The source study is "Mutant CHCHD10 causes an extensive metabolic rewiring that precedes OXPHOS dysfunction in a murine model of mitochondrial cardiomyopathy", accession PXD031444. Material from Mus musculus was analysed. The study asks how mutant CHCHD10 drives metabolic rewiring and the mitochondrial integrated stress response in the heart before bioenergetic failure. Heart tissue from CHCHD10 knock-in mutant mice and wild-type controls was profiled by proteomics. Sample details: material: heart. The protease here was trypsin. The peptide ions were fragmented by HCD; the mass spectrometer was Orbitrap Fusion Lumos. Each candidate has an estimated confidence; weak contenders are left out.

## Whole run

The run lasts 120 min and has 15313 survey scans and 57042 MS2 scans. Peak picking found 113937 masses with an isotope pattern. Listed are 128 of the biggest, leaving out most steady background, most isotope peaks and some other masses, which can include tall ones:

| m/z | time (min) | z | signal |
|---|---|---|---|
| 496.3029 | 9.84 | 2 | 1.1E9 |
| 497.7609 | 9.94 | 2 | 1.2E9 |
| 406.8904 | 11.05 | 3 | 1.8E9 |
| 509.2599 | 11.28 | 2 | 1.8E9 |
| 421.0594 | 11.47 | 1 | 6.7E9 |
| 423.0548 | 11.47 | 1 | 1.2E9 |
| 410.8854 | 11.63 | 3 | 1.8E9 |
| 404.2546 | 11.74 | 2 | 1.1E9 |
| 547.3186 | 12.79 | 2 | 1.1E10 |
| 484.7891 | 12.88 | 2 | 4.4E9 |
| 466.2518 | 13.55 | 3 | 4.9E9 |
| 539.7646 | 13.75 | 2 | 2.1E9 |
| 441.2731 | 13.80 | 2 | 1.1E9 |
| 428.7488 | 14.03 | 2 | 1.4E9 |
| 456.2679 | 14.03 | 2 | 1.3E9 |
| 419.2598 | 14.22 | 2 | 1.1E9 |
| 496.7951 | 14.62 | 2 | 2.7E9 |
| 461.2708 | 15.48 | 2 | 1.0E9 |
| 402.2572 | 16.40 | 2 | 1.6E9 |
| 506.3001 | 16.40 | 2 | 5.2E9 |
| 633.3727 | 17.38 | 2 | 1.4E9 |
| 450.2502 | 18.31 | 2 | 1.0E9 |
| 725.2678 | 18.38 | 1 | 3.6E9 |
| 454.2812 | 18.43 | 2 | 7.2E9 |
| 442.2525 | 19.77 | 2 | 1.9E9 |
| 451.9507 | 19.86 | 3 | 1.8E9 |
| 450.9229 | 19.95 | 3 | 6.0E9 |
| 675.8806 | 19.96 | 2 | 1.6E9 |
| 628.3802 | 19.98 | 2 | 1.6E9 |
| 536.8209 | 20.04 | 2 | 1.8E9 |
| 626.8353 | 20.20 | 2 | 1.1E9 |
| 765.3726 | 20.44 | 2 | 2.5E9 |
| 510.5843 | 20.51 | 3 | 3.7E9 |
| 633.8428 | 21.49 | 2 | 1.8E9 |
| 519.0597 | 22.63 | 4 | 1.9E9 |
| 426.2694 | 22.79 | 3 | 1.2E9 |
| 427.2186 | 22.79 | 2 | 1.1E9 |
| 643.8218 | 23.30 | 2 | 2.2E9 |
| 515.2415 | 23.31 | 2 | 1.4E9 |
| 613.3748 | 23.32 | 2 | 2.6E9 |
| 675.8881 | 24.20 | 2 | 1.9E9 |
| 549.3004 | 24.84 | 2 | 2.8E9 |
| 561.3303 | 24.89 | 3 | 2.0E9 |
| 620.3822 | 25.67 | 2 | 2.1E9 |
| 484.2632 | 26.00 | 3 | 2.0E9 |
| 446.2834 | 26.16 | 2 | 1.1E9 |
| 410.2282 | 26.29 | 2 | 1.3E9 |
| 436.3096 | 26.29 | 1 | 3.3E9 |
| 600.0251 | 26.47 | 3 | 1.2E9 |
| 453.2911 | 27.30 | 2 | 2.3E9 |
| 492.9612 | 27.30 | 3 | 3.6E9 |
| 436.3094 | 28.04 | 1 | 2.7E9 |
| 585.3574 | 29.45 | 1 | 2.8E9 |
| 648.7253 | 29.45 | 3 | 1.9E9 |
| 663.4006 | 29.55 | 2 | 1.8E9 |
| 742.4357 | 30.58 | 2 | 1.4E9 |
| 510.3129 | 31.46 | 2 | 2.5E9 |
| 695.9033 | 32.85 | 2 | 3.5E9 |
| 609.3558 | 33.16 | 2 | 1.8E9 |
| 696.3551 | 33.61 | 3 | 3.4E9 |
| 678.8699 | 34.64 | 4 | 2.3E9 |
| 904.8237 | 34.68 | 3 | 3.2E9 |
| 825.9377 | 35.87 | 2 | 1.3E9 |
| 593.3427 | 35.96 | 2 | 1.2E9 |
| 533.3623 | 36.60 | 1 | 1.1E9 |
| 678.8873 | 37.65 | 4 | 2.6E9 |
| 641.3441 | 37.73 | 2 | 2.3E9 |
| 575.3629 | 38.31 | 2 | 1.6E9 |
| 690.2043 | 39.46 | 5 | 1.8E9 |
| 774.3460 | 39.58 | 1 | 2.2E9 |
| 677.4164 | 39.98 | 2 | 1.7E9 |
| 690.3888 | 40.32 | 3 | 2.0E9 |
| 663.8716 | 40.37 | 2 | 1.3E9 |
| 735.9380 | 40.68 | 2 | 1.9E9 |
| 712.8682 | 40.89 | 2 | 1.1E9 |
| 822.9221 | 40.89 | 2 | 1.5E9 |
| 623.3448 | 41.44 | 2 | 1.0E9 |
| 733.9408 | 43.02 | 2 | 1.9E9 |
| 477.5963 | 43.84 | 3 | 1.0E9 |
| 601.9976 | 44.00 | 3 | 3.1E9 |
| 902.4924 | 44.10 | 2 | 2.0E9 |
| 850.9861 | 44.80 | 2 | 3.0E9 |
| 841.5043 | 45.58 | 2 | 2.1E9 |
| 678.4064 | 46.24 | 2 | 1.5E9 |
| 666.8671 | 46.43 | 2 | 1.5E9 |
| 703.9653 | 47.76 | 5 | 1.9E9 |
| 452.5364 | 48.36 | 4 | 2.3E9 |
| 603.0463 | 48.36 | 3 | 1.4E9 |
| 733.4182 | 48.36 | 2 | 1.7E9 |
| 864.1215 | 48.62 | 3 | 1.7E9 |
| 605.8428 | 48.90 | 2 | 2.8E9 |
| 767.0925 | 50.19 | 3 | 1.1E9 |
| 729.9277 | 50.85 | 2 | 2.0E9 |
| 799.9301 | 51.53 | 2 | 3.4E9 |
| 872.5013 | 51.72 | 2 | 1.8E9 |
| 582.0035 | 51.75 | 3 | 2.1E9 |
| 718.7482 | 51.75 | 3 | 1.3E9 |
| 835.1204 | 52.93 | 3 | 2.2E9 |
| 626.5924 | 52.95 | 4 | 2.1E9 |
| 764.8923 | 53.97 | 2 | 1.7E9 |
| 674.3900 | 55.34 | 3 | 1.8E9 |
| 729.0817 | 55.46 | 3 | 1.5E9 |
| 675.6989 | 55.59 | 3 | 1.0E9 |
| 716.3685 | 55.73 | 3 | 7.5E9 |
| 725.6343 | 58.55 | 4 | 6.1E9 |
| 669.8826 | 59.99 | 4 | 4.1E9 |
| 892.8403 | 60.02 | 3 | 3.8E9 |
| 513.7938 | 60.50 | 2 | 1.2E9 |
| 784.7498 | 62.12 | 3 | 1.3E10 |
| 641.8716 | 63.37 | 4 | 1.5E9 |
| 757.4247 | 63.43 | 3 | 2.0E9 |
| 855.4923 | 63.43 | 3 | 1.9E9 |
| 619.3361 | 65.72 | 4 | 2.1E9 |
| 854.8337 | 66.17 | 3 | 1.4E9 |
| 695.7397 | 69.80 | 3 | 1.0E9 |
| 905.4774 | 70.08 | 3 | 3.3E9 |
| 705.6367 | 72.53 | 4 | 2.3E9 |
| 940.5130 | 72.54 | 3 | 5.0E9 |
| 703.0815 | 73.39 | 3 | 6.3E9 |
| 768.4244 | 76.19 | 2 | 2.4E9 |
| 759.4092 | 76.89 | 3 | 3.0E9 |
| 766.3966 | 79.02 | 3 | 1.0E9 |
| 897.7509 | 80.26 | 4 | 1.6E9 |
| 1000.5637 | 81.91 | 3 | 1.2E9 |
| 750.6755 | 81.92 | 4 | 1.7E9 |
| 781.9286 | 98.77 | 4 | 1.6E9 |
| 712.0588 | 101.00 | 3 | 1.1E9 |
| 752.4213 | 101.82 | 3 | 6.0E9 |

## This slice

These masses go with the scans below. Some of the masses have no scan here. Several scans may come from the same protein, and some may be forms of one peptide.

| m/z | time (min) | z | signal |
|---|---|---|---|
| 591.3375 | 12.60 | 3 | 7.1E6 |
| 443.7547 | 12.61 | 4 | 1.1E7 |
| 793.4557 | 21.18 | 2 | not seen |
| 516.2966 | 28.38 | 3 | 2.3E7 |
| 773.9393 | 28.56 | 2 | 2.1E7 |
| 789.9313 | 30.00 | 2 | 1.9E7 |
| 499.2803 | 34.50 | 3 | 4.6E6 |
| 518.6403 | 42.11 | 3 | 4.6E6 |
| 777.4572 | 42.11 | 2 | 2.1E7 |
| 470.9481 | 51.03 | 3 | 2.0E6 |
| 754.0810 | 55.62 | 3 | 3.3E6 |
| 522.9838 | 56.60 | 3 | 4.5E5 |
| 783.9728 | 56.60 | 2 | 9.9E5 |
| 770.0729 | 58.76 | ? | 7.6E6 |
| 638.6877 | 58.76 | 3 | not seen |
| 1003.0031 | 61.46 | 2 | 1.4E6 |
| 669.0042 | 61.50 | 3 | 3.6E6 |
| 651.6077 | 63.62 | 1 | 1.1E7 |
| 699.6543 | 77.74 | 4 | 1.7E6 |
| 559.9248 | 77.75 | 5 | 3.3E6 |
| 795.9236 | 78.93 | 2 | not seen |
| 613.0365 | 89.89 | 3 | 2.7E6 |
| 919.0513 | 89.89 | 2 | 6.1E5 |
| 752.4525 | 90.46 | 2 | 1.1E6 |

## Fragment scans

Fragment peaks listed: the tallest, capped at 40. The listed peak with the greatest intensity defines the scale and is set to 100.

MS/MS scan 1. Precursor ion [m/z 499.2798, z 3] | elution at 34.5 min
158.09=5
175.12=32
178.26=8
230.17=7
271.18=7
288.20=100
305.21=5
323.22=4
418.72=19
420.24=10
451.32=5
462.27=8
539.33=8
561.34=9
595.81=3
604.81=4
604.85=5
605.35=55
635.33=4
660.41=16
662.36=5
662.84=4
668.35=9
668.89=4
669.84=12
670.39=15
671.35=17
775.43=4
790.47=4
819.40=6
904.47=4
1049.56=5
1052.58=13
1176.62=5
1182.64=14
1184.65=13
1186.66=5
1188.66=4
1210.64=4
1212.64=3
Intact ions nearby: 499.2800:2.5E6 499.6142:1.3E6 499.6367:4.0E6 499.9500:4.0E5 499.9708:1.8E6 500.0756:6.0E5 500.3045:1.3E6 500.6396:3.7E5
Assignments: 175.12: y1 | 288.20: y2 | 462.27: y4 | 561.34: y5 | 660.41: y6 | 775.43: y7 | 904.47: y8 | 418.72: b4 2+ | 604.81: b8 2+ | 158.09: y1-NH3 | 271.18: y2-NH3 | 819.40: b4-NH3 | 595.81: b8-H2O 2+ | 305.21: cleaved tag
Sequence: [TMTpro]-MREDVVSSIR (99%)

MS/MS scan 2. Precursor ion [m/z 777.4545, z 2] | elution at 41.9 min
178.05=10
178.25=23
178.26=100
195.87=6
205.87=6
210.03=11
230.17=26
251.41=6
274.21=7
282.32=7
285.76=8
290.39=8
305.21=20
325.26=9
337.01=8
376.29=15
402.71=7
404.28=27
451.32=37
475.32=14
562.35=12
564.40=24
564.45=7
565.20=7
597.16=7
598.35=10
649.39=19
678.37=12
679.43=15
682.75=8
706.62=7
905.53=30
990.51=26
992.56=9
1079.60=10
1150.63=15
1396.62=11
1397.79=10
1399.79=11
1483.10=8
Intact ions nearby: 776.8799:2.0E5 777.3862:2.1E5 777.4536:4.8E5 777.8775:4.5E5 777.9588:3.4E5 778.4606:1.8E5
Assignments: 451.32: y1 | 564.40: y2 | 679.43: y3 | 905.53: y5 | 992.56: y6 | 1079.60: y7 | 1150.63: y8 | 404.28: b1 | 475.32: b2 | 562.35: b3 | 649.39: b4 | 990.51: b7 | 376.29: a1 | 305.21: cleaved tag
Sequence: [TMTpro]-VASSPEDLK[TMTpro] (99%)

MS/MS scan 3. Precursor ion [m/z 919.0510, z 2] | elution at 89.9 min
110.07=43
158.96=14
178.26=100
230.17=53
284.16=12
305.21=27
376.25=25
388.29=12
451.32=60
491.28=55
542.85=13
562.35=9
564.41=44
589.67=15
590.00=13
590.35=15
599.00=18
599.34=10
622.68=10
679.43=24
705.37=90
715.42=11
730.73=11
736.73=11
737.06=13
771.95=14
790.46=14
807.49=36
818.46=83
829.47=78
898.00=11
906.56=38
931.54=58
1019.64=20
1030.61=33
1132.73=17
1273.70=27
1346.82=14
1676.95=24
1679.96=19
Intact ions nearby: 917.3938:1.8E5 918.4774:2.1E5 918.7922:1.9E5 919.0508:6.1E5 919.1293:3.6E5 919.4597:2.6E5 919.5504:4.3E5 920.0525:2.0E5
Assignments: 451.32: y1 | 564.41: y2 | 679.43: y3 | 807.49: y4 | 906.56: y5 | 1019.64: y6 | 1132.73: y7 | 1346.82: y9 | 376.25: b1 | 491.28: b2 | 590.35: b3 | 705.37: b4 | 818.46: b5 | 931.54: b6 | 1030.61: b7 | 1273.70: b9 | 790.46: y4-NH3 | 562.35: a3 | 305.21: cleaved tag
Sequence: [TMTpro]-ADVDLIVQDLK[TMTpro] (99%)

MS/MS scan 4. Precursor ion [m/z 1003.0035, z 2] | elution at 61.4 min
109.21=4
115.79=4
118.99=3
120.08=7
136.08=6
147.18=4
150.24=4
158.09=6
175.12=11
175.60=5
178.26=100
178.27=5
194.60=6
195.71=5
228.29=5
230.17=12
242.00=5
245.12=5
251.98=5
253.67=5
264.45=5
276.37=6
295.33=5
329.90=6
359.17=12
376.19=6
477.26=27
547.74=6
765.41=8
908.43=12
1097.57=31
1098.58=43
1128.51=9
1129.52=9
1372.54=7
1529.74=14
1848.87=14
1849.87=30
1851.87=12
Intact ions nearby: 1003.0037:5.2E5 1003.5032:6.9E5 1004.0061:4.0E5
Assignments: 175.12: y1 | 376.19: y3 | 1097.57: y9 | 477.26: b2 | 908.43: b6 | 1128.51: b8 | 158.09: y1-NH3 | 245.12: y2-NH3 | 359.17: y3-NH3 | 120.08: imm(F) | 136.08: imm(Y) | 1129.52: b8 iso1
Sequence: [TMTpro]-GDQSTDYGIFQINSR (90%)

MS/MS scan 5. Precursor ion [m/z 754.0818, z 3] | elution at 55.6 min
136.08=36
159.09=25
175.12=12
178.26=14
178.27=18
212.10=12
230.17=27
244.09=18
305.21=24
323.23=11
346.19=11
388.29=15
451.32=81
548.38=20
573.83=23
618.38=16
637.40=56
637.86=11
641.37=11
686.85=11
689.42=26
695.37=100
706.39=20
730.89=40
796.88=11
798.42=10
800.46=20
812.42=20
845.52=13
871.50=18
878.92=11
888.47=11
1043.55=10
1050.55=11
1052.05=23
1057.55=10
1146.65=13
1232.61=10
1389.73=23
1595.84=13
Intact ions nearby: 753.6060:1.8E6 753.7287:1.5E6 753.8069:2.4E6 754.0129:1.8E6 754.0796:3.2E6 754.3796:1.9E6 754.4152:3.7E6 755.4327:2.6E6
Assignments: 451.32: y1 | 637.40: y2 | 800.46: y3 | 871.50: y4 | 346.19: b3 2+ | 1146.65: b7 | 573.83: b7 2+ | 637.86: b8 2+ | 1389.73: b9 | 695.37: b9 2+ | 730.89: b10 2+ | 812.42: b11 2+ | 888.47: b5-NH3 | 686.85: b9-NH3 2+ | 244.09: QD internal | 136.08: imm(Y) | 159.09: imm(W) | 305.21: cleaved tag
Sequence: [TMTpro]-DRDITLQQDAYWK[TMTpro] (99%)

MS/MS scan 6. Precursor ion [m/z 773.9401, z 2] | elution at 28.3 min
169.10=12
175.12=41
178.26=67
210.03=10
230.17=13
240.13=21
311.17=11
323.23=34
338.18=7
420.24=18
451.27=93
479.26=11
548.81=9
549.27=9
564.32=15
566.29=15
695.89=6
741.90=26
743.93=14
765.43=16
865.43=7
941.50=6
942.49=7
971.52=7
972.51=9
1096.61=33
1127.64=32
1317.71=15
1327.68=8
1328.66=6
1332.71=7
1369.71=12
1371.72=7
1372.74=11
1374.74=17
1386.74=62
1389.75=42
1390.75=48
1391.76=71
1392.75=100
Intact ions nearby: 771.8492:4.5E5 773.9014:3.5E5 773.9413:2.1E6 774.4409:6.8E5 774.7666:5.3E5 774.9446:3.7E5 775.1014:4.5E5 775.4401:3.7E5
Assignments: 175.12: y1 | 338.18: y2 | 451.27: y3 | 566.29: y4 | 1127.64: y6 | 564.32: y6 2+ | 420.24: b1 | 1096.61: b4 | 548.81: b4 2+ | 549.27: y4-NH3 | 765.43: precursor-NH3 2+
Sequence: [TMTpro]-DK[TMTpro]EDLYR (99%)

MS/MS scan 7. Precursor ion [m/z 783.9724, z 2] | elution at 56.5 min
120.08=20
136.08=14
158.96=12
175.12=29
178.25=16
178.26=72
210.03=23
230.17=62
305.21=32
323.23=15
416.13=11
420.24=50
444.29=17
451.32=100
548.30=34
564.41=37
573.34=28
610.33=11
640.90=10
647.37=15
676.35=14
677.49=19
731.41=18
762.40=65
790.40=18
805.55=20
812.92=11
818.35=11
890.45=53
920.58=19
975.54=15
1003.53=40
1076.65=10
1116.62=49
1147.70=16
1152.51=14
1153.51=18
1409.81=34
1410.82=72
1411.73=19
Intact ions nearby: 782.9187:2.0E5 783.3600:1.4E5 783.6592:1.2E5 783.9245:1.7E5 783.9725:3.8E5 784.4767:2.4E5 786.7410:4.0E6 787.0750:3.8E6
Assignments: 451.32: y1 | 564.41: y2 | 677.49: y3 | 805.55: y4 | 920.58: y5 | 1076.65: y7 | 1147.70: y8 | 420.24: b1 | 548.30: b3 | 647.37: b4 | 762.40: b5 | 890.45: b6 | 1003.53: b7 | 1116.62: b8 | 975.54: a7 | 305.21: cleaved tag
Sequence: [TMTpro]-DAGVDQLIK[TMTpro] (99%)

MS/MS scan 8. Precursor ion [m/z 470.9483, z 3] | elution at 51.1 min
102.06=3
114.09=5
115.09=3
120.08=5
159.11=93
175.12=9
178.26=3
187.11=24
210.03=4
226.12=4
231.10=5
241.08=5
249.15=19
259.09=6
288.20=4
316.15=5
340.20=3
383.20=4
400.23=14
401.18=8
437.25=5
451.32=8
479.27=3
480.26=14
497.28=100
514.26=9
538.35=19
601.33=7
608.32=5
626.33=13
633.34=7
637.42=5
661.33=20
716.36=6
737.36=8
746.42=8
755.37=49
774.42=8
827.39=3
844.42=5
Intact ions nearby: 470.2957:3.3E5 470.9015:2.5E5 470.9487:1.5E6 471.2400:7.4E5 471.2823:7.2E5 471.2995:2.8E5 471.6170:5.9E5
Assignments: 451.32: y1 | 538.35: y2 | 637.42: y3 | 401.18: b3 | 514.26: b4 | 661.33: b5 | 774.42: b6 | 437.25: b7 2+ | 633.34: a5 | 746.42: a6 | 102.06: imm(E) | 120.08: imm(F)
Sequence: REDLFIVSK[TMTpro] (99%)

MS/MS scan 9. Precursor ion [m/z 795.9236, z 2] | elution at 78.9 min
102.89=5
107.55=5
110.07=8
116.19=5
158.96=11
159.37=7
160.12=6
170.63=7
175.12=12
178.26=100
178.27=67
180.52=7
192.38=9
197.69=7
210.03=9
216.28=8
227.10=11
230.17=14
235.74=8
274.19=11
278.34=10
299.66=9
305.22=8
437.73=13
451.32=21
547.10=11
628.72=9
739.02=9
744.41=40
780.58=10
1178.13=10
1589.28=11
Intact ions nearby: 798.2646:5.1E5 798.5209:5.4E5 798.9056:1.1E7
Assignments: no ion series assigned
Sequence: no confident match

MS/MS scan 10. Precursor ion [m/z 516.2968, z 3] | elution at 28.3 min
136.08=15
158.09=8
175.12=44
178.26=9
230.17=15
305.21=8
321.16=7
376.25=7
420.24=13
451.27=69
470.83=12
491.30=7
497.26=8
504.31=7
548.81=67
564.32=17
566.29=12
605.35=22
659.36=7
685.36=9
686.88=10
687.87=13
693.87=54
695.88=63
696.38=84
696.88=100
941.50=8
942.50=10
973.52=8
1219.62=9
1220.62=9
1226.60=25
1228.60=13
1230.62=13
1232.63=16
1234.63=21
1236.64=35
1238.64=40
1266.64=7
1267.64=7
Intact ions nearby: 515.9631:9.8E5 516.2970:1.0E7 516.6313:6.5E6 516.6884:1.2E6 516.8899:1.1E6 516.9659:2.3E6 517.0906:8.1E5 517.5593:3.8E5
Same neutral mass as scan 6, at another charge and at about the same time. Recurring here: that scan's b1, b4 2+, y1, y3, y4 and y6 2+.
Assignments: 175.12: y1 | 451.27: y3 | 566.29: y4 | 564.32: y6 2+ | 420.24: b1 | 491.30: b3 2+ | 548.81: b4 2+ | 605.35: b5 2+ | 158.09: y1-NH3 | 321.16: y2-NH3 | 136.08: imm(Y) | 305.21: cleaved tag
Sequence: [TMTpro]-DK[TMTpro]EDLYR (99%)

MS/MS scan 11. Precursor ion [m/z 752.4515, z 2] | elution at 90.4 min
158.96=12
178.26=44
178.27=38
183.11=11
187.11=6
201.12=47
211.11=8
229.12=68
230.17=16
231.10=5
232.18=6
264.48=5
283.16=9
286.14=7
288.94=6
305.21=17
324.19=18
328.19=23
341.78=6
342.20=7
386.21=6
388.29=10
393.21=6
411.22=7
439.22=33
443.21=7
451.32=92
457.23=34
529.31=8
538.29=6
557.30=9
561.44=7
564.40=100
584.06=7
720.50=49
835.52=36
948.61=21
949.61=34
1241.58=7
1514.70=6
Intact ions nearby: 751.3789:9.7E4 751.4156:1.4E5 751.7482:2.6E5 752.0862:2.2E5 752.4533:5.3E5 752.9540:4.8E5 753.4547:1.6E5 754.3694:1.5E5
Assignments: 451.32: y1 | 564.40: y2 | 720.50: y4 | 835.52: y5 | 948.61: y6 | 229.12: b2 | 342.20: b3 | 457.23: b4 | 211.11: b2-H2O | 324.19: b3-H2O | 439.22: b4-H2O | 538.29: b5-H2O | 201.12: a2 | 286.14: LDG internal | 328.19: VLD internal | 443.21: DVLD internal | 305.21: cleaved tag
Sequence: EVLDVLDGVLK[TMTpro] (99%)

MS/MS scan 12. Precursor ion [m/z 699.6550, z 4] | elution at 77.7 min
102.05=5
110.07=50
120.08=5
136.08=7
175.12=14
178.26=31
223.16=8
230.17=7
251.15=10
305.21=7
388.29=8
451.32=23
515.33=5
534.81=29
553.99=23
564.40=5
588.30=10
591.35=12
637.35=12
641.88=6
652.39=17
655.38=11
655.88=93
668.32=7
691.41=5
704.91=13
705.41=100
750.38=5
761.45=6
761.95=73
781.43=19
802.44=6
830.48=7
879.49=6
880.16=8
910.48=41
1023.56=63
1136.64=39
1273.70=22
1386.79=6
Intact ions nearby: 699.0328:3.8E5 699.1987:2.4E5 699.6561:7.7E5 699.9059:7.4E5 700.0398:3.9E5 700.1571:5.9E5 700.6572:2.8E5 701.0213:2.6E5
Assignments: 175.12: y1 | 515.33: y4 | 652.39: y5 | 781.43: y6 | 910.48: y7 | 1023.56: y8 | 1136.64: y9 | 1273.70: y10 | 637.35: y10 2+ | 1386.79: y11 | 534.81: b4 2+ | 591.35: b5 2+ | 655.88: b6 2+ | 705.41: b7 2+ | 761.95: b8 2+ | 830.48: b9 2+ | 553.99: b9 3+ | 223.16: IH-CO internal | 251.15: IH internal | 102.05: imm(E) | 110.07: imm(H) | 305.21: cleaved tag
Sequence: [TMTpro]-TK[TMTpro]DDLEVIHLIEEHQLVR (99%)

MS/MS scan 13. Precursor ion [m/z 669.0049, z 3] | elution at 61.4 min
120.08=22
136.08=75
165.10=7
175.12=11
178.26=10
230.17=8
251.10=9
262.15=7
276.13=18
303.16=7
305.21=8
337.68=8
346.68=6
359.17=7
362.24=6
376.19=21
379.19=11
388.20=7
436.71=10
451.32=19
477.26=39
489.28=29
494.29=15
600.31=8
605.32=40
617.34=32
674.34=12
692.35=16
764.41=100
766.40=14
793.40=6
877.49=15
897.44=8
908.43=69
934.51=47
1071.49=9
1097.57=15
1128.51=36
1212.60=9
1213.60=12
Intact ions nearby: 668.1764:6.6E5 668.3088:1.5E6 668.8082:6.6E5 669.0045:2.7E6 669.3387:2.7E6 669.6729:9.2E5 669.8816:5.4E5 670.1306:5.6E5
The same neutral mass as scan 4, in a different charge state and at about the same time. Recurring here: that scan's b2, b6, b8, y1, y3 and y9.
Assignments: 175.12: y1 | 262.15: y2 | 376.19: y3 | 489.28: y4 | 617.34: y5 | 764.41: y6 | 877.49: y7 | 934.51: y8 | 1097.57: y9 | 1212.60: y10 | 362.24: b1 | 477.26: b2 | 605.32: b3 | 692.35: b4 | 793.40: b5 | 908.43: b6 | 1071.49: b7 | 1128.51: b8 | 359.17: y3-NH3 | 600.31: y5-NH3 | 674.34: b4-H2O | 276.13: FQ internal | 120.08: imm(F) | 136.08: imm(Y) | 305.21: cleaved tag | 1213.60: y10 iso1
Sequence: [TMTpro]-GDQSTDYGIFQINSR (99%)

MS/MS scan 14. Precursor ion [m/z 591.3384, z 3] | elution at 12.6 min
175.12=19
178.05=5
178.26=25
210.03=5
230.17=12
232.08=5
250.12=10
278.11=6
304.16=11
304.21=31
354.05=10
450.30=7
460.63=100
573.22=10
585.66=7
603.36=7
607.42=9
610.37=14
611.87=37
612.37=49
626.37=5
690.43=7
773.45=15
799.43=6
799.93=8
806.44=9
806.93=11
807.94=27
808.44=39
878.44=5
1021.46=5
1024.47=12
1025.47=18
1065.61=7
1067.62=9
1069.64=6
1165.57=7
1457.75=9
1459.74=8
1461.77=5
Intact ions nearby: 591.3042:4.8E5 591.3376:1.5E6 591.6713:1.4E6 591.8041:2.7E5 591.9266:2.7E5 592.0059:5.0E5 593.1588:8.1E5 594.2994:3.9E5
Assignments: 175.12: y1 | 607.42: y2 | 304.21: y2 2+ | 690.43: y6 2+ | 460.63: y6 3+ | 278.11: b2 | 1165.57: b7 | 250.12: a2 | 585.66: precursor-NH3 3+
Sequence: NYDPQK[TMTpro]DK[TMTpro]R (95%)

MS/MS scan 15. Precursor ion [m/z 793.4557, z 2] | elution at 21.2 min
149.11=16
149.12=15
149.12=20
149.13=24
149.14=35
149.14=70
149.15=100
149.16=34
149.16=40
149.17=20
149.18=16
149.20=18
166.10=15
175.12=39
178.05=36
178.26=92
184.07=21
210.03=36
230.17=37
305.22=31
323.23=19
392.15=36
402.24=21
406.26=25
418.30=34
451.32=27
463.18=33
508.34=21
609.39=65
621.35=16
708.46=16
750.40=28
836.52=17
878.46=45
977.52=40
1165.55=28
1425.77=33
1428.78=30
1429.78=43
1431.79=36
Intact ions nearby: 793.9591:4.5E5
Assignments: 451.32: y1 | 508.34: y2 | 609.39: y3 | 708.46: y4 | 836.52: y5 | 406.26: b1 | 621.35: b3 | 750.40: b4 | 878.46: b5 | 977.52: b6 | 305.22: cleaved tag
Sequence: [TMTpro]-TTNEQVTGK[TMTpro] (99%)

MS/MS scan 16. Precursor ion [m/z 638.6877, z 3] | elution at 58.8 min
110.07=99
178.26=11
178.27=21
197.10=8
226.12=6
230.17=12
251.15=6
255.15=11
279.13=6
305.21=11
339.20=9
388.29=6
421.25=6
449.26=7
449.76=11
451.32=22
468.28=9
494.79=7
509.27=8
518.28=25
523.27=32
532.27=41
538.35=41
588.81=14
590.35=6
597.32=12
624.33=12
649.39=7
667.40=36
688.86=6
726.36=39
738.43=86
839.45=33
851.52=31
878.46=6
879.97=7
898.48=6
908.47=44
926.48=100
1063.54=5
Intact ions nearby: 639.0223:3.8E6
Assignments: 451.32: y1 | 538.35: y2 | 667.40: y3 | 738.43: y4 | 851.52: y5 | 494.79: y6 2+ | 468.28: b1 | 597.32: b2 | 726.36: b3 | 839.45: b4 | 926.48: b5 | 1063.54: b6 | 532.27: b6 2+ | 588.81: b7 2+ | 624.33: b8 2+ | 688.86: b9 2+ | 649.39: y3-H2O | 908.47: b5-H2O | 523.27: b6-H2O 2+ | 898.48: a5 | 251.15: HL internal | 110.07: imm(H) | 305.21: cleaved tag
Sequence: [TMTpro]-YEELSHLAESK[TMTpro] (99%)

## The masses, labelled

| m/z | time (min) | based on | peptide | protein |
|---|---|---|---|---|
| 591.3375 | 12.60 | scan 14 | NYDPQK[TMTpro]DK[TMTpro]R | Rpl10a |
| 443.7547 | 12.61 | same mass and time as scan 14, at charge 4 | NYDPQK[TMTpro]DK[TMTpro]R | Rpl10a |
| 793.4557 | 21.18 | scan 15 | [TMTpro]-TTNEQVTGK[TMTpro] | Zdhhc5 (or a close relative) |
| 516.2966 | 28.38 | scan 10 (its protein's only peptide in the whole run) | [TMTpro]-DK[TMTpro]EDLYR | Uncharacterized protein (Q3UM69) (rests on one peptide) |
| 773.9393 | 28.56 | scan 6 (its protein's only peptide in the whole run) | [TMTpro]-DK[TMTpro]EDLYR | Uncharacterized protein (Q3UM69) (rests on one peptide) |
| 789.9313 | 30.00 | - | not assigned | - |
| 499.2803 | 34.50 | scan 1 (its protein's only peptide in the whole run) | [TMTpro]-MREDVVSSIR | Tomm5 (rests on one peptide) |
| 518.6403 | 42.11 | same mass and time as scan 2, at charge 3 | [TMTpro]-VASSPEDLK[TMTpro] | Mrps27 |
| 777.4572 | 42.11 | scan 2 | [TMTpro]-VASSPEDLK[TMTpro] | Mrps27 |
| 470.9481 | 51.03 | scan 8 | REDLFIVSK[TMTpro] | Akr1b10 (or a close relative) |
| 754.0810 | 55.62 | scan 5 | [TMTpro]-DRDITLQQDAYWK[TMTpro] | Map1a |
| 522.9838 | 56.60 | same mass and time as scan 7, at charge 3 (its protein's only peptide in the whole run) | [TMTpro]-DAGVDQLIK[TMTpro] | Pyhin1 (rests on one peptide) |
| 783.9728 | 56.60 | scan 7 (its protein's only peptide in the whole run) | [TMTpro]-DAGVDQLIK[TMTpro] | Pyhin1 (rests on one peptide) |
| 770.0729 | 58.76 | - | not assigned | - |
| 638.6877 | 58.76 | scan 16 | [TMTpro]-YEELSHLAESK[TMTpro] | Utrn |
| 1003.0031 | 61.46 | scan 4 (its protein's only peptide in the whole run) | [TMTpro]-GDQSTDYGIFQINSR | Lyz2 (rests on one peptide) |
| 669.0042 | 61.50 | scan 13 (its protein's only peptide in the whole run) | [TMTpro]-GDQSTDYGIFQINSR | Lyz2 (rests on one peptide) |
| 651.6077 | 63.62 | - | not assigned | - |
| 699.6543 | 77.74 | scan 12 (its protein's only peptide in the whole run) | [TMTpro]-TK[TMTpro]DDLEVIHLIEEHQLVR | RO60 (rests on one peptide) |
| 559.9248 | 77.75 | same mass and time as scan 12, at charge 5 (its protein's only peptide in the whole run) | [TMTpro]-TK[TMTpro]DDLEVIHLIEEHQLVR | RO60 (rests on one peptide) |
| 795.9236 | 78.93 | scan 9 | not assigned | - |
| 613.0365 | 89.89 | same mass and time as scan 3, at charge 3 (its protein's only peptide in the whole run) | [TMTpro]-ADVDLIVQDLK[TMTpro] | Scly (rests on one peptide) |
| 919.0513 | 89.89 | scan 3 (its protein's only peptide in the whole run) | [TMTpro]-ADVDLIVQDLK[TMTpro] | Scly (rests on one peptide) |
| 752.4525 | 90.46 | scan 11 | EVLDVLDGVLK[TMTpro] | Mrps27 |

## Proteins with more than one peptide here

- Scans 2 and 11: 2 peptides of Small ribosomal subunit protein mS27 (Mrps27, Q8BK72). These scans cover residues 266-274 and 278-288 of its 415 residues.